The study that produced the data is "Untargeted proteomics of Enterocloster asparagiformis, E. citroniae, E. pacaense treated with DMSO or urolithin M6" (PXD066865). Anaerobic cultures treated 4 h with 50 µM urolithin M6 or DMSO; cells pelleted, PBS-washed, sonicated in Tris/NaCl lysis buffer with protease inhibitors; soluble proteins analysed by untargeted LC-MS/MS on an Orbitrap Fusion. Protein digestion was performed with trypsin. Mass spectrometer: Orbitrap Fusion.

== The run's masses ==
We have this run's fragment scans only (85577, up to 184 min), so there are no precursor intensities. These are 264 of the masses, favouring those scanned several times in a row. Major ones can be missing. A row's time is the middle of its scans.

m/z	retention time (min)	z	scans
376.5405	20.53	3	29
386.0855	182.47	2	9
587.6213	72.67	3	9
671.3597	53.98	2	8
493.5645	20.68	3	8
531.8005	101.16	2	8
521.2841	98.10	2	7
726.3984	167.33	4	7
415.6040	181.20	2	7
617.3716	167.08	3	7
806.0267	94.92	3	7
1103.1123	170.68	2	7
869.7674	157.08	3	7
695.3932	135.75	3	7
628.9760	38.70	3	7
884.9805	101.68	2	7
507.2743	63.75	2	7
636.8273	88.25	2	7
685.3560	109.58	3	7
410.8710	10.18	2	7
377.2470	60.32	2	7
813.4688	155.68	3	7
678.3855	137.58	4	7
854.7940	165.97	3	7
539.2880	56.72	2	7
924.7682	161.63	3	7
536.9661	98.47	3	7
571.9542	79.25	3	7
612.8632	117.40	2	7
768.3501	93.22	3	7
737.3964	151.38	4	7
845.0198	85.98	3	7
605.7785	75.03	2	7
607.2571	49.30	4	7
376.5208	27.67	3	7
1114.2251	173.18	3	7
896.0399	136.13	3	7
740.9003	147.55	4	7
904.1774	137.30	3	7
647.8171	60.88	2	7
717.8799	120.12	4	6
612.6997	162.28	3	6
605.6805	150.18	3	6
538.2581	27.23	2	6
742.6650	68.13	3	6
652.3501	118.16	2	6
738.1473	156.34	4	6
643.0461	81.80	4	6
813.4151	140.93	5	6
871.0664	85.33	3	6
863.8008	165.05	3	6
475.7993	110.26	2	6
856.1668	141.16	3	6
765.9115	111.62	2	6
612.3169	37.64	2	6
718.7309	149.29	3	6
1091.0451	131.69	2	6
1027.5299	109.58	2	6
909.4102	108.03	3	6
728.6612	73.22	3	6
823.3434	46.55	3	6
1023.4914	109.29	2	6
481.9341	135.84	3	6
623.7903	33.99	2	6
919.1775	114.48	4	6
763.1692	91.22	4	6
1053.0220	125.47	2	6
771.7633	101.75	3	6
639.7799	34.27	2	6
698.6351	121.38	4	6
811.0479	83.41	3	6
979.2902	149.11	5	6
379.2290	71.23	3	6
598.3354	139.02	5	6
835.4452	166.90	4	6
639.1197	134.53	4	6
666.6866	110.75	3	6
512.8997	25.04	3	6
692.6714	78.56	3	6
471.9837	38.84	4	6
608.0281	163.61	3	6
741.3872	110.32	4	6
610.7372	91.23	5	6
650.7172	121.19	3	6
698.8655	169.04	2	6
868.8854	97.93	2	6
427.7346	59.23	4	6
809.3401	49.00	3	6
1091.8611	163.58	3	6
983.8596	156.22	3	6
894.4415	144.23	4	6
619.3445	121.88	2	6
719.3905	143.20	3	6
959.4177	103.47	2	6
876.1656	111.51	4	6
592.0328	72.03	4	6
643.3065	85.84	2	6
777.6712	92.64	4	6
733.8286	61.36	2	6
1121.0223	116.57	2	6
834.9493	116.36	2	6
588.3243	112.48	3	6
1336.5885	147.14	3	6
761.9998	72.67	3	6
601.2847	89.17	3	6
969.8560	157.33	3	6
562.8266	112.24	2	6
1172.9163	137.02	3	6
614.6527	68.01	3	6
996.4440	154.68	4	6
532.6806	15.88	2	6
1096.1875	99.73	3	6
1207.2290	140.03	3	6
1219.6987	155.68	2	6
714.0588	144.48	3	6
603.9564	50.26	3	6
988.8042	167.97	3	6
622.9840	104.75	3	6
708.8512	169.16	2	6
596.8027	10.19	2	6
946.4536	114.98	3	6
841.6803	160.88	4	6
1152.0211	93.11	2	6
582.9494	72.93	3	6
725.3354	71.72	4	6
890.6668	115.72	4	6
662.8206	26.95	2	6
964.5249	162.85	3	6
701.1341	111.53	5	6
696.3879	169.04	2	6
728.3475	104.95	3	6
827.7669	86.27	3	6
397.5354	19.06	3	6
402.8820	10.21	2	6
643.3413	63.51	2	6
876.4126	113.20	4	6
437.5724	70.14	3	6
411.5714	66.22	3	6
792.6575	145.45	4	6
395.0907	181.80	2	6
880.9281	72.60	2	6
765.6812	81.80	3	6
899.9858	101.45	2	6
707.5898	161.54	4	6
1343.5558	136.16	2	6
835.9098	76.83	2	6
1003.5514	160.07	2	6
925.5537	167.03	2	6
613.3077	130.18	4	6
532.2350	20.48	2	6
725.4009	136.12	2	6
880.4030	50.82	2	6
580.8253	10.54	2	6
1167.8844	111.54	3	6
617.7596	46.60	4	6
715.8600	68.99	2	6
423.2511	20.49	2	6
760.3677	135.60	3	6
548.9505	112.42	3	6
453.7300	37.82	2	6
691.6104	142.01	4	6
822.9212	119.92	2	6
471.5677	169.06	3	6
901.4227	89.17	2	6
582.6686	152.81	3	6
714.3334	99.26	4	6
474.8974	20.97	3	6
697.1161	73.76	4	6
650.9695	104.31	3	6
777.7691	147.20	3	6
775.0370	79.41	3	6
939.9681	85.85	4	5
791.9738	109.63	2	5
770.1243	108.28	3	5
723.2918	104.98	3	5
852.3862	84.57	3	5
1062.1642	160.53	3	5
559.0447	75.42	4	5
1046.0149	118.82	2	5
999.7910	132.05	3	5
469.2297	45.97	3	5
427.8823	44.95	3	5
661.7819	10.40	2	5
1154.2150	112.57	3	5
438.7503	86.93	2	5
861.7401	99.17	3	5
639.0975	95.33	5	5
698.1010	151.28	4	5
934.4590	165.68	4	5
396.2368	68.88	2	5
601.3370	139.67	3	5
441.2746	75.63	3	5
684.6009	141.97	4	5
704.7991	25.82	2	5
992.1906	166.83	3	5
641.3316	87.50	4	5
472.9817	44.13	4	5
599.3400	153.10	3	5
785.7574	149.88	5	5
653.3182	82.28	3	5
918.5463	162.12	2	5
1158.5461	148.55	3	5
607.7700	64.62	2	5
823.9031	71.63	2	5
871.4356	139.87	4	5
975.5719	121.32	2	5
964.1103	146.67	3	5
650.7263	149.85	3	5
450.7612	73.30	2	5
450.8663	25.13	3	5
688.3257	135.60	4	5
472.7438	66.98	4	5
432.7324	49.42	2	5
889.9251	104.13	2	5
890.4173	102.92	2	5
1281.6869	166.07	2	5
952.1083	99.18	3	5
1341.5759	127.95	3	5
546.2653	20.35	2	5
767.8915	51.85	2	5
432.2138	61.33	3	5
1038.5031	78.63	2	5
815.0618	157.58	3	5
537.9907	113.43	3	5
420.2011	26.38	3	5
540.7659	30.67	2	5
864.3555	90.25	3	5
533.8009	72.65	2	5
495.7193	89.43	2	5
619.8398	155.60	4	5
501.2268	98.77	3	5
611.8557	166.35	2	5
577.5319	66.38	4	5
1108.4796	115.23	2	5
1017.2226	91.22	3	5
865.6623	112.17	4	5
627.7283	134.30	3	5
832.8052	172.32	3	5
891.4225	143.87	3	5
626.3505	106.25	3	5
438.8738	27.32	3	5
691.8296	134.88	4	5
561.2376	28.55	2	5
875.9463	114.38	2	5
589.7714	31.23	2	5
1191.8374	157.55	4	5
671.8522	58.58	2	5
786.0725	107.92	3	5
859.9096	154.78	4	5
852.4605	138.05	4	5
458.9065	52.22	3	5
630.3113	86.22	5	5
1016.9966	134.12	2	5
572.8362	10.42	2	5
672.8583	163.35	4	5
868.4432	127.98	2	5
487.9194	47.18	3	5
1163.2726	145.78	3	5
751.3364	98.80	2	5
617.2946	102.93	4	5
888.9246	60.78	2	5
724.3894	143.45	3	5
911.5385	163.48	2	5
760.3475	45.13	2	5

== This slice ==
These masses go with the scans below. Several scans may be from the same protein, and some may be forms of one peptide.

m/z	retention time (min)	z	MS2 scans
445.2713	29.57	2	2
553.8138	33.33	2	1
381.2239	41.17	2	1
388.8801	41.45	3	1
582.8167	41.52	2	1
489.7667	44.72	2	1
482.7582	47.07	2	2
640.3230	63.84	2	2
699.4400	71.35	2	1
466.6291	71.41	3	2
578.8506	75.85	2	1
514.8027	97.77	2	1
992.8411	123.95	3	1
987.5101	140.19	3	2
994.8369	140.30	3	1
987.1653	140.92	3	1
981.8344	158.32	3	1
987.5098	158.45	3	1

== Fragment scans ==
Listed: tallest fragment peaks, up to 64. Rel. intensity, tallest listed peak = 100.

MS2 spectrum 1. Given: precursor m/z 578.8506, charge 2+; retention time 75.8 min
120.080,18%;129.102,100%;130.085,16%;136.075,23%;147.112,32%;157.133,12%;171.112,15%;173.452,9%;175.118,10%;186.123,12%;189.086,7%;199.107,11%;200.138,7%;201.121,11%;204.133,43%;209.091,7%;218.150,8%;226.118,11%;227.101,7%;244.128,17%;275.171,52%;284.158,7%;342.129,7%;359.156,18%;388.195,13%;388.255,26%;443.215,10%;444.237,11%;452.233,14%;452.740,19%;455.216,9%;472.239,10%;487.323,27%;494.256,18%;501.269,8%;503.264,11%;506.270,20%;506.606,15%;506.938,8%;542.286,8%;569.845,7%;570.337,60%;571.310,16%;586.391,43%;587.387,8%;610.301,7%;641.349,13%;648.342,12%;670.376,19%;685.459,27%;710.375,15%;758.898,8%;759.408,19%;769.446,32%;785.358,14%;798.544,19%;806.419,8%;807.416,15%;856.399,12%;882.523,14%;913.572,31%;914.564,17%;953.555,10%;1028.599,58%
Annotation: y1-H2O at 129.102, y1-NH3 at 130.085, y1 at 147.112, y2-H2O at 186.123, y2 at 204.133, b2-H2O at 226.118, b2-NH3 at 227.101, b2 at 244.128, y3 at 275.171, b3-NH3 at 342.129, b3 at 359.156, y4 at 388.255, internal DDLV at 443.215, b4-NH3 at 455.216, b4 at 472.239, y5 at 487.323, prec-H2O^2 at 569.845, prec-NH3^2 at 570.337, b5 at 571.310, y6 at 586.391, b6 at 670.376, y7 at 685.459, b7 at 769.446, y8 at 798.544, b8 at 882.523, y9 at 913.572, y10 at 1028.599
Leading candidate: KDDLVVVIAGK
P(correct): 99%
Protein: Large ribosomal subunit protein uL24 (rplX, A0ABV1D8S4, Enterocloster hominis)

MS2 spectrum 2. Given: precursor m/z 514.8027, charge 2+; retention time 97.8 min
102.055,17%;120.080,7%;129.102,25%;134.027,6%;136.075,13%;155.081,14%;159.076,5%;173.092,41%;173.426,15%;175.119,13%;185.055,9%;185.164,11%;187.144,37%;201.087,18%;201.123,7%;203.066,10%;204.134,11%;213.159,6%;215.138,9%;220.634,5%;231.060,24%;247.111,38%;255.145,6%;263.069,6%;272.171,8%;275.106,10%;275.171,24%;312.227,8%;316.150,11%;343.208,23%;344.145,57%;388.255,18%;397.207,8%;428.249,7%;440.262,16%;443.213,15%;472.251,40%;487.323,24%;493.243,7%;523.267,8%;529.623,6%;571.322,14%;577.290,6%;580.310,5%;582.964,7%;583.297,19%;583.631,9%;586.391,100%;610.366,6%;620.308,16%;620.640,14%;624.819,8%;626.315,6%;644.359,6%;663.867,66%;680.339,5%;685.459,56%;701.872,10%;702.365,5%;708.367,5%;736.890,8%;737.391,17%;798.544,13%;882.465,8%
Against scan 1, this peptide measures about 128.10 Da lighter. Recurring here: that scan's y2, y3, y4, y5, y6, y7 and y8. Moved by the same mass: scan 1's b3 to 231.060 (b2 here), b4 to 344.145 (b3 here), b5 to 443.213 (b4 here).
Annotation: y1-H2O at 129.102, a2 at 203.066, y2 at 204.134, b2 at 231.060, y3 at 275.171, internal LVV at 312.227, a3 at 316.150, b3 at 344.145, y4 at 388.255, b4 at 443.213, y5 at 487.323, y6 at 586.391, y7 at 685.459, y8 at 798.544
Leading candidate: DDLVVVIAGK
P(correct): 99%
Protein: Large ribosomal subunit protein uL24 (rplX, A0ABV1D8S4, Enterocloster hominis)

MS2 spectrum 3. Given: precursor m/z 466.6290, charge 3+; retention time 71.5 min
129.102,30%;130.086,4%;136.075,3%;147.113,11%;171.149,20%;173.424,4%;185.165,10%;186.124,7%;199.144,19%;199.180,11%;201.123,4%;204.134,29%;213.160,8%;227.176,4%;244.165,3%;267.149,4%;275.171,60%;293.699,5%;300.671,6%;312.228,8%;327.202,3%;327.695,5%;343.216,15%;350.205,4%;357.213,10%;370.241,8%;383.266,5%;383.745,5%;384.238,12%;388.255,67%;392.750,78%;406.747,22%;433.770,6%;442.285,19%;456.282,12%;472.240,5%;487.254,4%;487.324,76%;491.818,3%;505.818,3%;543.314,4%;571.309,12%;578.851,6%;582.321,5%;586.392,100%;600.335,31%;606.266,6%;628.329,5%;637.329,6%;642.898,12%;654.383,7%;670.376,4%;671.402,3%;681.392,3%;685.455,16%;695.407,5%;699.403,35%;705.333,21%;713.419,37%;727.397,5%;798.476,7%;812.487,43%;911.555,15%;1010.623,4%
Compared with scan 1, the neutral mass is about 241.18 Da heavier. The peaks in common include scan 1's y1, y2, y3, y4, y5, y6 and y7. Shifted by that mass: scan 1's b3 to 600.335 (b5 here), b4 to 713.419 (b6 here), b5 to 812.487 (b7 here), b6 to 911.555 (b8 here), b7 to 1010.623 (b9 here).
Annotation: y1-H2O at 129.102, y1-NH3 at 130.086, y1 at 147.113, internal VV-CO at 171.149, internal LV-CO at 185.165, y2-H2O at 186.124, internal VV at 199.144, y2 at 204.134, internal LV at 213.160, y5^2 at 244.165, y3 at 275.171, y6^2 at 293.699, b5^2 at 300.671, internal LVV at 312.228, b6^2 at 357.213, internal VVIA at 383.266, y4 at 388.255, b7^2 at 406.747, b8^2 at 456.282, internal KDDL at 472.240, internal KKDD at 487.254, y5 at 487.324, b9^2 at 505.818, y11^2 at 578.851, b5-H2O at 582.321, y6 at 586.392, b5 at 600.335, y12^2 at 642.898, y7 at 685.455, b6-H2O at 695.407, b6 at 713.419, b7 at 812.487, b8 at 911.555, b9 at 1010.623
Leading candidate: IKKDDLVVVIAGK
P(correct): 99%
Protein: Large ribosomal subunit protein uL24 (rplX, A0ABV1D8S4, Enterocloster hominis)

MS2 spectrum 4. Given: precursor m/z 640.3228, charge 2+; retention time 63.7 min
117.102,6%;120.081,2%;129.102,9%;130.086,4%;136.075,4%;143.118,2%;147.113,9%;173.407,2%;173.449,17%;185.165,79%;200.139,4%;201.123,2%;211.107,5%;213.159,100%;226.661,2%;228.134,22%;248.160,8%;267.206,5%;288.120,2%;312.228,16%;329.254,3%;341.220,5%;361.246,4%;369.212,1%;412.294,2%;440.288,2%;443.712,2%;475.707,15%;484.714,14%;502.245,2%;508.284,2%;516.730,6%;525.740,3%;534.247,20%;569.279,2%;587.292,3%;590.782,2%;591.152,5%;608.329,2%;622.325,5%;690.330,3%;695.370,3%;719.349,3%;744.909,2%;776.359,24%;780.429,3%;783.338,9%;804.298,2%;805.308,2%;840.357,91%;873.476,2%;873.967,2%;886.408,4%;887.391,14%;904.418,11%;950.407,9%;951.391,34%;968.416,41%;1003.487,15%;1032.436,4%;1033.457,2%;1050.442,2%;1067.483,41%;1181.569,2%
Annotation: y1-H2O at 129.102, y1-NH3 at 130.086, y1 at 147.113, a2 at 185.165, internal VQ-CO at 200.139, b2 at 213.159, internal VQ at 228.134, y2 at 248.160, b3 at 312.228, internal LVQ at 341.220, y3 at 361.246, a4 at 412.294, b4 at 440.288, y8-H2O^2 at 475.707, y8^2 at 484.714, y9-CH4SO^2 at 502.245, y4 at 508.284, y9-NH3^2 at 525.740, y9^2 at 534.247, y10^2 at 590.782, y5 at 622.325, y7-CH4SO at 776.359, y6 at 783.338, y7 at 840.357, y8-CH4SO at 904.418, y8-H2O at 950.407, y8-NH3 at 951.391, y8 at 968.416, y9-CH4SO at 1003.487, y9 at 1067.483
Leading candidate: VLVQGC[+58.0055]NM[+15.9949]ITK
P(correct): 90%
Protein: Large ribosomal subunit protein uL24 (rplX, A0ABV1D8S4, Enterocloster hominis)

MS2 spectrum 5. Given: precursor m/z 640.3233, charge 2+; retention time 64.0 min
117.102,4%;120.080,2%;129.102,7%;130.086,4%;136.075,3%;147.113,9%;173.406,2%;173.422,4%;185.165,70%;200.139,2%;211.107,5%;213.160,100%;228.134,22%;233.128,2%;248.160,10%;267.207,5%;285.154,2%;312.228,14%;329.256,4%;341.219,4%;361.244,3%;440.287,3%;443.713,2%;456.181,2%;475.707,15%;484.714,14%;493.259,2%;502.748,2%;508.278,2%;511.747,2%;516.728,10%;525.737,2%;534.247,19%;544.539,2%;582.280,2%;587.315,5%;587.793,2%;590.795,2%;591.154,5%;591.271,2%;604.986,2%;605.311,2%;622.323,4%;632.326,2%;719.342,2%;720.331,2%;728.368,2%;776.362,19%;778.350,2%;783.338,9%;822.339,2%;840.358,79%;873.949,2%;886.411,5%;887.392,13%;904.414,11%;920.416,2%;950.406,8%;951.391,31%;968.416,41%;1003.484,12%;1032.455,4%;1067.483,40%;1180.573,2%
Same precursor as scan 4 and at about the same time. The peaks in common include that scan's y4, y5, y6, y7, y8, y8^2, y9 and y9^2.
Annotation: y1-H2O at 129.102, y1-NH3 at 130.086, y1 at 147.113, a2 at 185.165, internal VQ-CO at 200.139, b2 at 213.160, internal VQ at 228.134, y2 at 248.160, internal VQG at 285.154, b3 at 312.228, internal LVQ at 341.219, y3 at 361.244, b4 at 440.287, y8-H2O^2 at 475.707, y8^2 at 484.714, y4 at 508.278, y9-NH3^2 at 525.737, y9^2 at 534.247, y10-NH3^2 at 582.280, y5 at 622.323, y6-CH4SO at 719.342, y7-CH4SO at 776.362, y6 at 783.338, y7 at 840.358, y8-CH4SO at 904.414, y8-H2O at 950.406, y8-NH3 at 951.391, y8 at 968.416, y9-CH4SO at 1003.484, y9 at 1067.483, y10 at 1180.573
Leading candidate: VLVQGC[+58.0055]NM[+15.9949]ITK
P(correct): 90%
Protein: Large ribosomal subunit protein uL24 (rplX, A0ABV1D8S4, Enterocloster hominis)

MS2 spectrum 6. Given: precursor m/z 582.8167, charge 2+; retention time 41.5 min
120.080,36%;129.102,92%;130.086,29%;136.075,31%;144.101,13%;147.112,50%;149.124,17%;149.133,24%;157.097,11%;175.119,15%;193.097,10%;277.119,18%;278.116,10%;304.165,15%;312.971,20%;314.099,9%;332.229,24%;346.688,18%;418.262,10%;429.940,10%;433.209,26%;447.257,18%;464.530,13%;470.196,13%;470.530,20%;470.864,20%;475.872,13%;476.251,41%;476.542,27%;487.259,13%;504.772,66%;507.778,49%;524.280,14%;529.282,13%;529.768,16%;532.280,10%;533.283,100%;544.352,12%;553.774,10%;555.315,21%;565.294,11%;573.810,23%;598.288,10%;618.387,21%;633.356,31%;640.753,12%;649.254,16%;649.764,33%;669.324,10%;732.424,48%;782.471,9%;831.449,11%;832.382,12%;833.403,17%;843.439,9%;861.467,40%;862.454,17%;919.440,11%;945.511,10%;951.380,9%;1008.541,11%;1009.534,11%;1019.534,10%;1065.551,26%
Annotation: immonium F at 120.080, a2 at 129.102, y1-NH3 at 130.086, y1 at 147.112, b2 at 157.097, internal FE at 277.119, b3 at 304.165, y3 at 332.229, b4 at 433.209, y4 at 447.257, y8^2 at 504.772, y9-H2O^2 at 524.280, b5 at 532.280, y9^2 at 533.283, prec-H2O^2 at 573.810, y5 at 633.356, y6 at 732.424, b7 at 833.403, y7 at 861.467, y8 at 1008.541, y9 at 1065.551
Leading candidate: VGFEVK[Carboxymethyl]DGKK
P(correct): 75%
Protein: Large ribosomal subunit protein uL24 (rplX, A0ABV1D8S4, Enterocloster hominis), if the peptide is right

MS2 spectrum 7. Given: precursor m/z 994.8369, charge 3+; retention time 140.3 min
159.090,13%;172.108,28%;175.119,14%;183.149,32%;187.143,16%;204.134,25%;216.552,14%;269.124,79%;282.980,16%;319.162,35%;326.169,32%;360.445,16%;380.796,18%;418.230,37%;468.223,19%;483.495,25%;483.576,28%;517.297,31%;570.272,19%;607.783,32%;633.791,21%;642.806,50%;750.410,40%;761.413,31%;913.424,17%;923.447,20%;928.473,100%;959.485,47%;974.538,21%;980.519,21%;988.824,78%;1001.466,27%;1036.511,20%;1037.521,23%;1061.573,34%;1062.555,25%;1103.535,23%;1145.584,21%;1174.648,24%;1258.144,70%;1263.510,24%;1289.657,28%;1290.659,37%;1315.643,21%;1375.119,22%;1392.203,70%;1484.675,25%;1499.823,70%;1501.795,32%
Annotation: a2 at 172.108, y2 at 204.134, internal PGN at 269.124, y3 at 319.162, internal PID at 326.169, y4 at 418.230, b5 at 468.223, y5 at 517.297, y14^2 at 750.410, y7 at 761.413, y27^3 at 928.473, y9 at 974.538, prec-H2O^3 at 988.824, y10 at 1061.573, y22^2 at 1145.584, y11 at 1174.648, y24^2 at 1258.144, y12 at 1289.657, y12 isotope at 1290.659, y27^2 at 1392.203, y14 at 1499.823
Leading candidate: QAPGNPQGGIVNQEAPIDISNVMLVVDGK and a sodium ion in place of a proton (+21.982 Da), position not fixed by the fragments
P(correct): 40%
Protein: Large ribosomal subunit protein uL24 (rplX, A0ABV1D8S4, Enterocloster hominis), if the peptide is right

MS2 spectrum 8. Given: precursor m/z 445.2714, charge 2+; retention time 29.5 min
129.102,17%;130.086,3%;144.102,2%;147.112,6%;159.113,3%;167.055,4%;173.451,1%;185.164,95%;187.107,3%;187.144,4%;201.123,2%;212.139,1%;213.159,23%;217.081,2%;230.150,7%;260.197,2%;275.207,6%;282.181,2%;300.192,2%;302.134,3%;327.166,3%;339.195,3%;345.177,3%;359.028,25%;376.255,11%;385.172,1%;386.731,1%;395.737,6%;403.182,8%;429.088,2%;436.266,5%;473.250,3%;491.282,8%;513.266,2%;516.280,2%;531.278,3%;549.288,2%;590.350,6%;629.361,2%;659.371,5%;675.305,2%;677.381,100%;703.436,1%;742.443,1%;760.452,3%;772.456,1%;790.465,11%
Annotation: y1-H2O at 129.102, y1-NH3 at 130.086, y1 at 147.112, internal SV-CO at 159.113, a2 at 185.164, internal SV at 187.107, internal IS at 201.123, internal TK-H2O at 212.139, b2 at 213.159, internal DT at 217.081, internal TK at 230.150, y2 at 275.207, b3-H2O at 282.181, b3 at 300.192, internal SVD at 302.134, internal DTK-H2O at 327.166, y6^2 at 339.195, internal DTK at 345.177, y3 at 376.255, y7-H2O^2 at 386.731, y7^2 at 395.737, internal SVDT at 403.182, prec-H2O^2 at 436.266, y4 at 491.282, y5 at 590.350, y6-H2O at 659.371, y6 at 677.381, y7-H2O at 772.456, y7 at 790.465
Leading candidate: VISVDTKK
P(correct): 99%
Protein: Large ribosomal subunit protein uL24 (rplX, A0ABV1D8S4, Enterocloster hominis)

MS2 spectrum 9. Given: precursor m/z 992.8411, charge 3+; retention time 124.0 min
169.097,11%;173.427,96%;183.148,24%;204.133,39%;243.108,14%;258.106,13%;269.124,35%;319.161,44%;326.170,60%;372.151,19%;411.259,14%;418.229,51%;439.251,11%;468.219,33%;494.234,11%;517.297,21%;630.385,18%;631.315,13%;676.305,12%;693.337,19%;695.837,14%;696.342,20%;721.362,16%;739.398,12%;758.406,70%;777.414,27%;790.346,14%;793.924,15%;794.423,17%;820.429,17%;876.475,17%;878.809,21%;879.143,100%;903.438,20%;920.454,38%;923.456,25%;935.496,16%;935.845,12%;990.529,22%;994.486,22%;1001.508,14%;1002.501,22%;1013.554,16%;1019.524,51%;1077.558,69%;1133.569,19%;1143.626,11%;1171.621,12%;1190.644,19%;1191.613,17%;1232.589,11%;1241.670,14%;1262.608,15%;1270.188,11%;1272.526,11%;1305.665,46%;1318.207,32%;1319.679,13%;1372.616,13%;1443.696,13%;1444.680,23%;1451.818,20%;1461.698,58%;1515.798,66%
Annotation: internal AP at 169.097, y2 at 204.133, internal NQ at 243.108, internal QE at 258.106, internal PGN at 269.124, y3 at 319.161, internal PID at 326.170, internal NQE at 372.151, y4 at 418.229, internal PIDI at 439.251, b5 at 468.219, internal PGNPQ at 494.234, y5 at 517.297, y6 at 630.385, b7-NH3 at 676.305, b7 at 693.337, y14^2 at 758.406, y7 at 777.414, b9-NH3 at 790.346, y15^2 at 793.924, y15^2 isotope at 794.423, y8 at 876.475, b10-NH3 at 903.438, b10 at 920.454, y9 at 990.529, b11-H2O at 1001.508, b11-NH3 at 1002.501, y10-CH4SO at 1013.554, b11 at 1019.524, y10 at 1077.558, b12 at 1133.569, y11 at 1190.644, y12-CH4SO at 1241.670, y12 at 1305.665, b15-H2O at 1443.696, b15-NH3 at 1444.680, b15 at 1461.698, y14 at 1515.798
Leading candidate: QAPGNPQGGIVNQEAPIDISNVM[Oxidation]LVVDGK
P(correct): 99%
Protein: Large ribosomal subunit protein uL24 (rplX, A0ABV1D8S4, Enterocloster hominis)

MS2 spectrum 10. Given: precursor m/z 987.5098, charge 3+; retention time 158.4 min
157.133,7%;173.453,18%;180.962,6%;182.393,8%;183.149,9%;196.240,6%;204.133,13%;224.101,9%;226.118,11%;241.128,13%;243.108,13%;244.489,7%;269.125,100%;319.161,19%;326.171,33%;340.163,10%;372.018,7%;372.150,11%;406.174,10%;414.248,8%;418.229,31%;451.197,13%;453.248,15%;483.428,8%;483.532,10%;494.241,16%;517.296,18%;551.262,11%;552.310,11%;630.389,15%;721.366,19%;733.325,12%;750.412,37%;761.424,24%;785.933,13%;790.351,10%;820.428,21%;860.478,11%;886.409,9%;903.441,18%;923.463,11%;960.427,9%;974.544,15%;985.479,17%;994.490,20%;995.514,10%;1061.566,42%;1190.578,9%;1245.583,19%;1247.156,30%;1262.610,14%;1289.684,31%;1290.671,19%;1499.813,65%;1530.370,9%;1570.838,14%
Against scan 9, the neutral mass is about 15.99 Da lighter. Shared peaks include that scan's y2, y3, y4, y5 and y6. Moved by the same mass: scan 9's y7 to 761.424, y8 to 860.478, y9 to 974.544, y10 to 1061.566, y12 to 1289.684.
Annotation: y2 at 204.133, internal PQ at 226.118, internal NQ at 243.108, internal PGN at 269.125, y3 at 319.161, internal PID at 326.171, internal NPQ at 340.163, internal NQE at 372.150, y4 at 418.229, b5-NH3 at 451.197, internal PQGGI at 453.248, y5 at 517.296, internal PGNPQG at 551.262, y6 at 630.389, b8-NH3 at 733.325, y14^2 at 750.412, y7 at 761.424, y15^2 at 785.933, b9-NH3 at 790.351, y8 at 860.478, b10-NH3 at 903.441, y9 at 974.544, y10 at 1061.566, y24^2 at 1247.156, y12 at 1289.684, y14 at 1499.813, y15 at 1570.838
Leading candidate: QAPGNPQGGIVNQEAPIDISNVMLVVDGK
P(correct): 90%
Protein: Large ribosomal subunit protein uL24 (rplX, A0ABV1D8S4, Enterocloster hominis)

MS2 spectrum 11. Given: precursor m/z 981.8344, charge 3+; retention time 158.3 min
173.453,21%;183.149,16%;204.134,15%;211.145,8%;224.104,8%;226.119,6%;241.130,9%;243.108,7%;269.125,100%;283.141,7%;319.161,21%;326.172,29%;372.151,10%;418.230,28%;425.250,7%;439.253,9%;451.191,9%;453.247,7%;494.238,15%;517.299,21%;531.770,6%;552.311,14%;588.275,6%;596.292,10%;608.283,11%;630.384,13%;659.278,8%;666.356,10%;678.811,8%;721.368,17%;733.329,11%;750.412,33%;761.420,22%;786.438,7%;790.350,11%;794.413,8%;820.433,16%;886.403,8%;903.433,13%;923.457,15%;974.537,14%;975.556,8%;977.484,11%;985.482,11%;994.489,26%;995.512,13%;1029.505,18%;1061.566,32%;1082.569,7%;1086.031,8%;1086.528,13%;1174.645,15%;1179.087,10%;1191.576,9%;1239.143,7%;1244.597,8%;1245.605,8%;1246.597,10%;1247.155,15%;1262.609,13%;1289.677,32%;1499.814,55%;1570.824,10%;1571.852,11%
Compared with scan 10, the neutral mass is about 17.03 Da lighter. The peaks in common include scan 10's y6, y7, y9, y10, y12, y14, y14^2 and y24^2.
Annotation: internal PI-CO at 183.149, y2 at 204.134, internal PI at 211.145, internal PQ at 226.119, internal NQ at 243.108, internal PGN at 269.125, internal PQG at 283.141, y3 at 319.161, internal PID at 326.172, internal NQE at 372.151, y4 at 418.230, internal PIDI at 439.253, b5 at 451.191, internal PQGGI at 453.247, internal PGNPQ at 494.238, y5 at 517.299, internal PQGGIV at 552.311, y6 at 630.384, b7-NH3 at 659.278, b8 at 733.329, y14^2 at 750.412, y7 at 761.420, b9 at 790.350, b10-NH3 at 886.403, b10 at 903.433, y9 at 974.537, b11-NH3 at 985.482, y10 at 1061.566, y11 at 1174.645, b13 at 1244.597, b13 isotope at 1245.605, y24^2 at 1247.155, y12 at 1289.677, y14 at 1499.814
Leading candidate: [Gln->pyro-Glu]-QAPGNPQGGIVNQEAPIDISNVMLVVDGK
P(correct): 99%
Protein: Large ribosomal subunit protein uL24 (rplX, A0ABV1D8S4, Enterocloster hominis)

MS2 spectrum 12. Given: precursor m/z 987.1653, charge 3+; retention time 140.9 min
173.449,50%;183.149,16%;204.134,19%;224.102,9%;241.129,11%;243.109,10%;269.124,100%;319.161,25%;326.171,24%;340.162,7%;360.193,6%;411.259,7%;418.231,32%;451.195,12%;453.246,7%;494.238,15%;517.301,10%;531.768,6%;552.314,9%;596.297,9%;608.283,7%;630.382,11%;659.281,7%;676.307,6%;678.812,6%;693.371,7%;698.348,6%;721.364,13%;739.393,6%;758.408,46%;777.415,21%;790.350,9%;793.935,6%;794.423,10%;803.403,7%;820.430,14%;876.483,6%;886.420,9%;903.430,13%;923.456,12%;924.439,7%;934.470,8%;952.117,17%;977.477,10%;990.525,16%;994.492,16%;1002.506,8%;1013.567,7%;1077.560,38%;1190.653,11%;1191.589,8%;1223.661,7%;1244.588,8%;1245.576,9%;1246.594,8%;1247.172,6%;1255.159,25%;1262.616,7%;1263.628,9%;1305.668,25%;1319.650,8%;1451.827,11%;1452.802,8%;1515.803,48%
Against scan 11, this peptide measures about 15.99 Da heavier. Recurring here: that scan's b9, b10, b13, y2, y3, y4, y5 and y6. Moved by the same mass: that scan's y7 to 777.415, y9 to 990.525, y10 to 1077.560, y11 to 1190.653, y12 to 1305.668.
Annotation: y2 at 204.134, internal NQ at 243.109, internal PGN at 269.124, y3 at 319.161, internal PID at 326.171, internal NPQ at 340.162, internal VM[Oxidation]L at 360.193, y4 at 418.231, b5 at 451.195, internal PQGGI at 453.246, internal PGNPQ at 494.238, y5 at 517.301, internal PQGGIV at 552.314, y6 at 630.382, b7-NH3 at 659.281, b7 at 676.307, y14^2 at 758.408, y7 at 777.415, b9 at 790.350, y15^2 at 793.935, y8 at 876.483, b10-NH3 at 886.420, b10 at 903.430, y9 at 990.525, b11 at 1002.506, y10-CH4SO at 1013.567, y10 at 1077.560, y11 at 1190.653, b13 at 1244.588, y24^2 at 1255.159, y12 at 1305.668, y14 at 1515.803
Leading candidate: [Gln->pyro-Glu]-QAPGNPQGGIVNQEAPIDISNVM[Oxidation]LVVDGK
P(correct): 99%
Protein: Large ribosomal subunit protein uL24 (rplX, A0ABV1D8S4, Enterocloster hominis)

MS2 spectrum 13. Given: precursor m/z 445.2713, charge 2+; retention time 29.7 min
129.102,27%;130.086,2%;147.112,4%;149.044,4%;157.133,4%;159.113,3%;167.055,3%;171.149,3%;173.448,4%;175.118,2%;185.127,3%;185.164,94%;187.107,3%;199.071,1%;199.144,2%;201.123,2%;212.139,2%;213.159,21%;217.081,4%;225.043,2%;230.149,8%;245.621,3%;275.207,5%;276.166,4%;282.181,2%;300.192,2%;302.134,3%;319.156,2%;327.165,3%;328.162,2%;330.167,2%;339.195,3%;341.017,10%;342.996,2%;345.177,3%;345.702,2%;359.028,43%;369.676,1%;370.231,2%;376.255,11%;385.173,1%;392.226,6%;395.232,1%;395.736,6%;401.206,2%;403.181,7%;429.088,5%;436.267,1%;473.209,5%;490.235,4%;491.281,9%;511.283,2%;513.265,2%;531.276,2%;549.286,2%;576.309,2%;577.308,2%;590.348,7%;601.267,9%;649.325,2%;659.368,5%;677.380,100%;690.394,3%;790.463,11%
The same precursor as scan 8 and at about the same time. The peaks in common include scan 8's y2, y3, y4, y5, y6, y6^2, y7 and y7^2.
Annotation: y1-H2O at 129.102, y1-NH3 at 130.086, y1 at 147.112, internal SV-CO at 159.113, a2 at 185.164, internal SV at 187.107, internal DT-H2O at 199.071, internal IS at 201.123, internal TK-H2O at 212.139, b2 at 213.159, internal DT at 217.081, internal TK at 230.149, y2 at 275.207, b3-H2O at 282.181, b3 at 300.192, internal SVD at 302.134, internal DTK-H2O at 327.165, y6^2 at 339.195, internal DTK at 345.177, y3 at 376.255, y7^2 at 395.736, internal SVDT at 403.181, prec-H2O^2 at 436.267, y4 at 491.281, y5 at 590.348, y6-H2O at 659.368, y6 at 677.380, y7 at 790.463
Leading candidate: VISVDTKK
P(correct): 99%
Protein: Large ribosomal subunit protein uL24 (rplX, A0ABV1D8S4, Enterocloster hominis)

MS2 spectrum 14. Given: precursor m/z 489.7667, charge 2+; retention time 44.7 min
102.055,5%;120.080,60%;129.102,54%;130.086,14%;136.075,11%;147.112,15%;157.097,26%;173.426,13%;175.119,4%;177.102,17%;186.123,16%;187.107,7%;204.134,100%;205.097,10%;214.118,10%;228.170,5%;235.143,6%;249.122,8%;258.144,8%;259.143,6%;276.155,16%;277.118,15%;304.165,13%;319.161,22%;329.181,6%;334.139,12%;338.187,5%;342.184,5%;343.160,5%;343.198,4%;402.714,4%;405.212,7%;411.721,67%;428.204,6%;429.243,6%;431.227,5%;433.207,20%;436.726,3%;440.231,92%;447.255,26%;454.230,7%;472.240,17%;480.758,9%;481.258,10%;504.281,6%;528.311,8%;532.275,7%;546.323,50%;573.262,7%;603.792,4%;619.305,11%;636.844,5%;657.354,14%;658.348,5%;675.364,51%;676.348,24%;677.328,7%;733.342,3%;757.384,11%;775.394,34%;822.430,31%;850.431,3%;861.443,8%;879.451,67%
Annotation: immonium E at 102.055, immonium F at 120.080, a2 at 129.102, y1-NH3 at 130.086, y1 at 147.112, b2 at 157.097, internal GF-CO at 177.102, y2-H2O at 186.123, y2-NH3 at 187.107, y2 at 204.134, internal GF at 205.097, internal VK at 228.170, internal FE-CO at 249.122, internal FE at 277.118, b3 at 304.165, y3 at 319.161, y6-H2O^2 at 329.181, internal GFE at 334.139, y6^2 at 338.187, internal VKD at 343.198, y7-H2O^2 at 402.714, a4 at 405.212, y7^2 at 411.721, y4-H2O at 429.243, y8-H2O^2 at 431.227, b4 at 433.207, y8^2 at 440.231, y4 at 447.255, internal EVKD at 472.240, prec-H2O^2 at 480.758, prec-H2O^2 isotope at 481.258, a5 at 504.281, y5-H2O at 528.311, b5 at 532.275, y5 at 546.323, y6-H2O at 657.354, y6 at 675.364, b7-H2O at 757.384, b7 at 775.394, y7 at 822.430, y8-H2O at 861.443, y8 at 879.451
Leading candidate: VGFEVKDGK
P(correct): 99%
Protein: Large ribosomal subunit protein uL24 (rplX, A0ABV1D8S4, Enterocloster hominis)

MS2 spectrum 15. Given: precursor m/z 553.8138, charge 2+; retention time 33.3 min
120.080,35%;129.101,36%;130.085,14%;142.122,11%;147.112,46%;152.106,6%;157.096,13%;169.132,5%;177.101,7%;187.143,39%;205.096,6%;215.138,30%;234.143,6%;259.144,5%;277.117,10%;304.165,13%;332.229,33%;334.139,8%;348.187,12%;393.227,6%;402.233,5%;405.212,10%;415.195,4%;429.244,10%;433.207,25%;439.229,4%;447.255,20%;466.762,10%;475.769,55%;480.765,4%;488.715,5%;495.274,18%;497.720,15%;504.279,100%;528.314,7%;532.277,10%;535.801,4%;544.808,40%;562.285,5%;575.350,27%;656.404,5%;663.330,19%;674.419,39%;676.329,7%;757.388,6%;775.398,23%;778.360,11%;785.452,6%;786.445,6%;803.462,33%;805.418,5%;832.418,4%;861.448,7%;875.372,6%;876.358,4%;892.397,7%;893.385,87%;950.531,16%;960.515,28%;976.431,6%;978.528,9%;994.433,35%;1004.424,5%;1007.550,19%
Against scan 14, this peptide measures about 128.09 Da heavier. Recurring here: that scan's b2, b3, b4, b5, b7 and y1. Shifted by that mass: scan 14's y2 to 332.229 (y3 here), y3 to 447.255 (y4 here), y4 to 575.350 (y5 here), y5 to 674.419 (y6 here), y6 to 803.462 (y7 here).
Annotation: immonium F at 120.080, a2 at 129.101, y1-NH3 at 130.085, y1 at 147.112, b2 at 157.096, internal GF-CO at 177.101, internal GF at 205.096, internal FE at 277.117, b3 at 304.165, y3 at 332.229, internal GFE at 334.139, y7-H2O^2 at 393.227, y7^2 at 402.233, a4 at 405.212, b4-H2O at 415.195, y4-H2O at 429.244, b4 at 433.207, y4 at 447.255, y8-H2O^2 at 466.762, y8^2 at 475.769, b9^2 at 480.765, y9-H2O^2 at 495.274, y9^2 at 504.279, b5 at 532.277, prec-H2O^2 at 544.808, y5 at 575.350, y6-H2O at 656.404, y6 at 674.419, b7-H2O at 757.388, b7 at 775.398, y7-H2O at 785.452, y7 at 803.462, b8 at 832.418, y8 at 950.531, b9 at 960.515, y9 at 1007.550
Leading candidate: VGFEVKDGKK
P(correct): 99%
Protein: Large ribosomal subunit protein uL24 (rplX, A0ABV1D8S4, Enterocloster hominis)

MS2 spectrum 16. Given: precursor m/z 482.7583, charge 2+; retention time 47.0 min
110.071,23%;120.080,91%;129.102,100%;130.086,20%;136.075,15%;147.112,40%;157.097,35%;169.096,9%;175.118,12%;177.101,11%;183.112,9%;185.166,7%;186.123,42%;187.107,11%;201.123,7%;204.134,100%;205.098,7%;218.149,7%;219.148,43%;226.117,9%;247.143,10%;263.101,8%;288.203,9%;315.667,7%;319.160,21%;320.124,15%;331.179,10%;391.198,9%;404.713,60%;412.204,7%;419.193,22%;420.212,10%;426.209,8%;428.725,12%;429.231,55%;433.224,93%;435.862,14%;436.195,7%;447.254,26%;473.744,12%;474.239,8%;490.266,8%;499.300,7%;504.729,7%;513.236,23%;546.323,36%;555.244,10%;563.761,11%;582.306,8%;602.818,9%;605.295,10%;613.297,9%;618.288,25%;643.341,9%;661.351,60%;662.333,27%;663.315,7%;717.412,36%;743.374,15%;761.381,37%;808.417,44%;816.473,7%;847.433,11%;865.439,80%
Annotation: immonium F at 120.080, a2 at 129.102, y1-NH3 at 130.086, y1 at 147.112, b2 at 157.097, internal GF-CO at 177.101, y2-H2O at 186.123, y2-NH3 at 187.107, y2 at 204.134, internal GF at 205.098, internal FD at 263.101, y3 at 319.160, internal GFD at 320.124, y6^2 at 331.179, a4 at 391.198, y7^2 at 404.713, b4 at 419.193, y8^2 at 433.224, y4 at 447.254, prec-NH3^2 at 474.239, internal FDVK at 490.266, y5 at 546.323, y6-H2O at 643.341, y6 at 661.351, b7-H2O at 743.374, b7 at 761.381, y7 at 808.417, y8-H2O at 847.433, y8 at 865.439
Leading candidate: VGFDVKDGK
P(correct): 99%
Protein: a variant or close relative of Large ribosomal subunit protein uL24 (rplX, A0ABV1D8S4, Enterocloster hominis)

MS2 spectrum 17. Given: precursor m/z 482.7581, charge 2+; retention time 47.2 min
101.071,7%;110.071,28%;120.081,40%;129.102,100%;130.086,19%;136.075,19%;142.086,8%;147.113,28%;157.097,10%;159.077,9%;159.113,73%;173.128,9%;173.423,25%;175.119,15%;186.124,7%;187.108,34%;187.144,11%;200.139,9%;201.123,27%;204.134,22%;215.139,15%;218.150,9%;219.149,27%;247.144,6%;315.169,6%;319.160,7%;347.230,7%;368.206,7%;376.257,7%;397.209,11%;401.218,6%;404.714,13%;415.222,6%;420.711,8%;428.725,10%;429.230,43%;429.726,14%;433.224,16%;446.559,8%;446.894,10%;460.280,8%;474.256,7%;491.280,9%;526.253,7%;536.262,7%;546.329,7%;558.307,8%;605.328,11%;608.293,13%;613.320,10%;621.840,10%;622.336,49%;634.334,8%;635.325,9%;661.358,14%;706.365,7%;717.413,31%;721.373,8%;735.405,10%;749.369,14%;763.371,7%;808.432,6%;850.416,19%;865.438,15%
Same precursor as scan 16 and at about the same time. The peaks in common include scan 16's y2, y3, y5, y6, y7, y7^2, y8 and y8^2.
Annotation: immonium F at 120.081, a2 at 129.102, y1-NH3 at 130.086, y1 at 147.113, b2 at 157.097, y2-H2O at 186.124, y2-NH3 at 187.108, y2 at 204.134, b6-NH3^2 at 315.169, y3 at 319.160, y7^2 at 404.714, y8^2 at 433.224, y5 at 546.329, y6 at 661.358, y7 at 808.432, y8 at 865.438
Leading candidate: VGFDVKDGK
P(correct): 99%
Protein: a variant or close relative of Large ribosomal subunit protein uL24 (rplX, A0ABV1D8S4, Enterocloster hominis)

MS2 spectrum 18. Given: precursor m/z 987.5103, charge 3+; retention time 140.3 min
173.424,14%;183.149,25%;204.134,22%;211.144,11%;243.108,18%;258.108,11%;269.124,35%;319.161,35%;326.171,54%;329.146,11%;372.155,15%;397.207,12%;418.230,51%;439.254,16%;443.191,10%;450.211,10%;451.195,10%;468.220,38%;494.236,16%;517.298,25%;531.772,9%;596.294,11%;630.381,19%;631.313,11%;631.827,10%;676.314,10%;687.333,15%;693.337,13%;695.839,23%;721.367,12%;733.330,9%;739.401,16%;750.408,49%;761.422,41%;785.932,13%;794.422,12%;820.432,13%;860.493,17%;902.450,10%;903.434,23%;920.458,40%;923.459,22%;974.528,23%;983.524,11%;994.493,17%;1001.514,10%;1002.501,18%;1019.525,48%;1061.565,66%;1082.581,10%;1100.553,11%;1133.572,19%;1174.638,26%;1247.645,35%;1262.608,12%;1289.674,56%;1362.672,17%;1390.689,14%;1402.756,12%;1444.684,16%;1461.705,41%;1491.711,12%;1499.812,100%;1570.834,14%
Same precursor as scan 10, but 18 min earlier. The peaks in common include scan 10's y7, y8, y9, y10, y12, y14, y14^2 and y15^2.
Annotation: internal PI-CO at 183.149, y2 at 204.134, internal PI at 211.144, internal NQ at 243.108, internal QE at 258.108, internal PGN at 269.124, y3 at 319.161, internal PID at 326.171, internal QEA at 329.146, internal APID at 397.207, y4 at 418.230, internal PIDI at 439.254, internal NQEA at 443.191, b5-H2O at 450.211, b5-NH3 at 451.195, b5 at 468.220, internal PGNPQ at 494.236, y5 at 517.298, y6 at 630.381, b7 at 693.337, b8-NH3 at 733.330, y14^2 at 750.408, y7 at 761.422, y15^2 at 785.932, y8 at 860.493, b10-H2O at 902.450, b10-NH3 at 903.434, b10 at 920.458, y9 at 974.528, b11-H2O at 1001.514, b11-NH3 at 1002.501, b11 at 1019.525, y10 at 1061.565, b12 at 1133.572, y11 at 1174.638, y12 at 1289.674, y13 at 1402.756, b15-NH3 at 1444.684, b15 at 1461.705, y14 at 1499.812
Leading candidate: QAPGNPQGGIVNQEAPIDISNVMLVVDGK
P(correct): 99%
Protein: Large ribosomal subunit protein uL24 (rplX, A0ABV1D8S4, Enterocloster hominis)

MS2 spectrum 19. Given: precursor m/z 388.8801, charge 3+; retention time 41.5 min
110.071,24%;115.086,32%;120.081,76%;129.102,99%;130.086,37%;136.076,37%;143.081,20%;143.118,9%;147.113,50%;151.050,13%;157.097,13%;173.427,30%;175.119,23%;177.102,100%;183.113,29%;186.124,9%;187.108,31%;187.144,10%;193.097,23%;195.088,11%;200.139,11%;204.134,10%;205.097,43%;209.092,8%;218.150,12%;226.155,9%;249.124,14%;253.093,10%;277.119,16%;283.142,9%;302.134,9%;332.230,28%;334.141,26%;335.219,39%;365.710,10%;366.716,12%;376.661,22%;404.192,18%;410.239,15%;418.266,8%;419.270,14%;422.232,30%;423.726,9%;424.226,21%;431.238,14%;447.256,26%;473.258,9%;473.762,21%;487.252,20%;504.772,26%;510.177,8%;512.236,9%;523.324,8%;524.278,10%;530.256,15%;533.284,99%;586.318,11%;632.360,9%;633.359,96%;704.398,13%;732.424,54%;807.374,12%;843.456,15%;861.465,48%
Relative to scan 15, this peptide measures about 58.01 Da heavier. Recurring here: scan 15's b2, y1, y3 and y4. Shifted by that mass, divided by the ion's charge: scan 15's y5 to 633.359, y6 to 732.424, y7 to 861.465, y7^2 to 431.238, y8^2 to 504.772.
Annotation: immonium F at 120.081, a2 at 129.102, y1-NH3 at 130.086, y1 at 147.113, b2 at 157.097, internal GF-CO at 177.102, internal GK at 186.124, internal GF at 205.097, internal FE-CO at 249.124, internal FE at 277.119, internal K[Carboxymethyl]D at 302.134, y3 at 332.230, internal GFE at 334.141, y6^2 at 366.716, y7-H2O^2 at 422.232, y7^2 at 431.238, y4 at 447.256, internal K[Carboxymethyl]DGK at 487.252, y8^2 at 504.772, y9-H2O^2 at 524.278, y9^2 at 533.284, y5 at 633.359, y6 at 732.424, y7-H2O at 843.456, y7 at 861.465
Leading candidate: VGFEVK[Carboxymethyl]DGKK
P(correct): 75%
Protein: Large ribosomal subunit protein uL24 (rplX, A0ABV1D8S4, Enterocloster hominis), if the peptide is right

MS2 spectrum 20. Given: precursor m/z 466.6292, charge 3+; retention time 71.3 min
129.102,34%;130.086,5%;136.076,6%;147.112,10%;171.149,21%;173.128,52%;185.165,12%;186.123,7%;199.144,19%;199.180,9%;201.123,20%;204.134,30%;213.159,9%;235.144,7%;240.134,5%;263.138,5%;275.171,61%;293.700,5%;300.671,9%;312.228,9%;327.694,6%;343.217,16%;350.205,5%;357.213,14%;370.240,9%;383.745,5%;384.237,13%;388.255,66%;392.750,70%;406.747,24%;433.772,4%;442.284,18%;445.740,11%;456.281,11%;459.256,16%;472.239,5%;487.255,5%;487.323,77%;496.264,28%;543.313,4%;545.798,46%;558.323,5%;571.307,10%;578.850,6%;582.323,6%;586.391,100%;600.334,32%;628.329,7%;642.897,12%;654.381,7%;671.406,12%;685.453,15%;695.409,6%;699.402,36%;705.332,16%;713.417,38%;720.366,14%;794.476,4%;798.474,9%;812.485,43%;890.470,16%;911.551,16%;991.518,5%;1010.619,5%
The same precursor as scan 3 and at about the same time. Shared peaks include that scan's y3, y4, y5, y6, y6^2, y7, y11^2 and y12^2.
Annotation: y1-H2O at 129.102, y1-NH3 at 130.086, y1 at 147.112, internal VV-CO at 171.149, internal LV-CO at 185.165, y2-H2O at 186.123, internal VV at 199.144, y2 at 204.134, internal LV at 213.159, y3 at 275.171, y6^2 at 293.700, b5^2 at 300.671, internal LVV at 312.228, b6^2 at 357.213, y4 at 388.255, b7^2 at 406.747, b8^2 at 456.281, internal KDDL at 472.239, y5 at 487.323, y11^2 at 578.850, b5-H2O at 582.323, y6 at 586.391, b5 at 600.334, y12^2 at 642.897, y7 at 685.453, b6-H2O at 695.409, b6 at 713.417, b7-H2O at 794.476, b7 at 812.485, b8 at 911.551, b9 at 1010.619
Leading candidate: IKKDDLVVVIAGK
P(correct): 99%
Protein: Large ribosomal subunit protein uL24 (rplX, A0ABV1D8S4, Enterocloster hominis)

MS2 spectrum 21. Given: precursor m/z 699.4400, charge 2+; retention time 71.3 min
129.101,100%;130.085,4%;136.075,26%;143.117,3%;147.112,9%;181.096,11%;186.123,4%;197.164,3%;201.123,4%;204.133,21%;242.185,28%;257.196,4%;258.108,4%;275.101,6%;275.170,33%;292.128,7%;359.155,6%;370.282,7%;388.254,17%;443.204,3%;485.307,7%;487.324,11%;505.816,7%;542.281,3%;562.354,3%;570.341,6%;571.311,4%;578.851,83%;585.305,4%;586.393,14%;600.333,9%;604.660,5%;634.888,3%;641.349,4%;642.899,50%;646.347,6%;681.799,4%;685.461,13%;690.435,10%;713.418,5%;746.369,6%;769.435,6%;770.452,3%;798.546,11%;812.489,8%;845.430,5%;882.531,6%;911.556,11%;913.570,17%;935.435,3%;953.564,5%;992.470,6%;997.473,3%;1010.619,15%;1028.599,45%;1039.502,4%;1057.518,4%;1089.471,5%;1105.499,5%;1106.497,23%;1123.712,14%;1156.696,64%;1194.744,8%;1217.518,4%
The same neutral mass as scan 3, in a different charge state and at about the same time. Shared peaks include scan 3's y2, y3, y4, y5, y6, y7, y11^2 and y12^2.
Annotation: y1-H2O at 129.101, y1-NH3 at 130.085, y1 at 147.112, y2-H2O at 186.123, y2 at 204.133, b2 at 242.185, internal KK at 257.196, y3 at 275.170, internal KDD at 359.155, b3 at 370.282, y4 at 388.254, b4 at 485.307, y5 at 487.324, b9^2 at 505.816, b10^2 at 562.354, y11-NH3^2 at 570.341, y11^2 at 578.851, y6 at 586.393, b5 at 600.333, y12^2 at 642.899, y7 at 685.461, prec-H2O^2 at 690.435, b6 at 713.418, y8 at 798.546, b7 at 812.489, b8 at 911.556, y9 at 913.570, b9 at 1010.619, y10 at 1028.599, b10 at 1123.712, y11 at 1156.696, b11 at 1194.744
Leading candidate: IKKDDLVVVIAGK
P(correct): 99%
Protein: Large ribosomal subunit protein uL24 (rplX, A0ABV1D8S4, Enterocloster hominis)

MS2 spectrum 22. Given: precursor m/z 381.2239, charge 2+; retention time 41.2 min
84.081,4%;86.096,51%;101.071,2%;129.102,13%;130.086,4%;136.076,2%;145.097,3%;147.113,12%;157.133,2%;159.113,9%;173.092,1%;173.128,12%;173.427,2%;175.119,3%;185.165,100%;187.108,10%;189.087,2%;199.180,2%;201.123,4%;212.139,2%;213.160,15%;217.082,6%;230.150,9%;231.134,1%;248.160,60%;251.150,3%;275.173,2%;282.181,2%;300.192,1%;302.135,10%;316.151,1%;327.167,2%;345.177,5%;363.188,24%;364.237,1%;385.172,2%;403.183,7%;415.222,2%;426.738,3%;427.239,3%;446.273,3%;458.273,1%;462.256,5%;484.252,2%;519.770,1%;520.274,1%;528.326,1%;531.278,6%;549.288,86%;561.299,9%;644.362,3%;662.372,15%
Against scan 13, this peptide measures about 128.09 Da lighter. Shared peaks include that scan's b2, b3 and y1. Shifted by that mass: scan 13's y3 to 248.160 (y2 here), y4 to 363.188 (y3 here), y5 to 462.256 (y4 here), y6 to 549.288 (y5 here), y7 to 662.372 (y6 here).
Annotation: immonium K-NH3 at 84.081, immonium L/I at 86.096, y1-H2O at 129.102, y1-NH3 at 130.086, y1 at 147.113, internal SV-CO at 159.113, internal IS-CO at 173.128, a2 at 185.165, internal SV at 187.108, internal DT-CO at 189.087, internal IS at 201.123, b2 at 213.160, internal DT at 217.082, y2-H2O at 230.150, y2-NH3 at 231.134, y2 at 248.160, b3-H2O at 282.181, b3 at 300.192, internal SVD at 302.135, internal VDT at 316.151, y3-H2O at 345.177, y3 at 363.188, internal SVDT at 403.183, internal ISVD at 415.222, y4 at 462.256, y5-H2O at 531.278, y5 at 549.288, y6-H2O at 644.362, y6 at 662.372
Leading candidate: VISVDTK
P(correct): 99%
Protein: Large ribosomal subunit protein uL24 (rplX, A0ABV1D8S4, Enterocloster hominis)

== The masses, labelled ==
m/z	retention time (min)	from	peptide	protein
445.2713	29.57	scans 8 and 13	VISVDTKK	rplX
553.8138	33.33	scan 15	VGFEVKDGKK	rplX
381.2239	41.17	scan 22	VISVDTK	rplX
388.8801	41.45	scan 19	VGFEVK[Carboxymethyl]DGKK (uncertain)	rplX, if the peptide is right
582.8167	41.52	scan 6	VGFEVK[Carboxymethyl]DGKK (uncertain)	rplX, if the peptide is right
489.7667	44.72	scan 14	VGFEVKDGK	rplX
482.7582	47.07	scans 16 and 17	VGFDVKDGK	a variant or close relative of rplX
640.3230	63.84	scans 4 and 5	VLVQGC[+58.0055]NM[+15.9949]ITK	rplX
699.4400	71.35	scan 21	IKKDDLVVVIAGK	rplX
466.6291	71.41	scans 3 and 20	IKKDDLVVVIAGK	rplX
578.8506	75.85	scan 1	KDDLVVVIAGK	rplX
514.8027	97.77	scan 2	DDLVVVIAGK	rplX
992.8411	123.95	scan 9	QAPGNPQGGIVNQEAPIDISNVM[Oxidation]LVVDGK	rplX
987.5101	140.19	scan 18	QAPGNPQGGIVNQEAPIDISNVMLVVDGK	rplX
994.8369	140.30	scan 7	QAPGNPQGGIVNQEAPIDISNVMLVVDGK, carrying a sodium ion in place of a proton (+21.982 Da) at an undetermined site (only a guess)	rplX, if the peptide is right
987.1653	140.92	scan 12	[Gln->pyro-Glu]-QAPGNPQGGIVNQEAPIDISNVM[Oxidation]LVVDGK	rplX
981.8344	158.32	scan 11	[Gln->pyro-Glu]-QAPGNPQGGIVNQEAPIDISNVMLVVDGK	rplX
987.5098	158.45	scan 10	QAPGNPQGGIVNQEAPIDISNVMLVVDGK	rplX

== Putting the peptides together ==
- Scans 1, 2, 3, 4, 5, 8, 9, 10, 11, 12, 13, 14, 15, 16, 17, 18, 20, 21 and 22: 10 peptides of Large ribosomal subunit protein uL24 (rplX, A0ABV1D8S4, Enterocloster hominis) or of its close relatives. Scans 6, 7 and 19 may belong here too.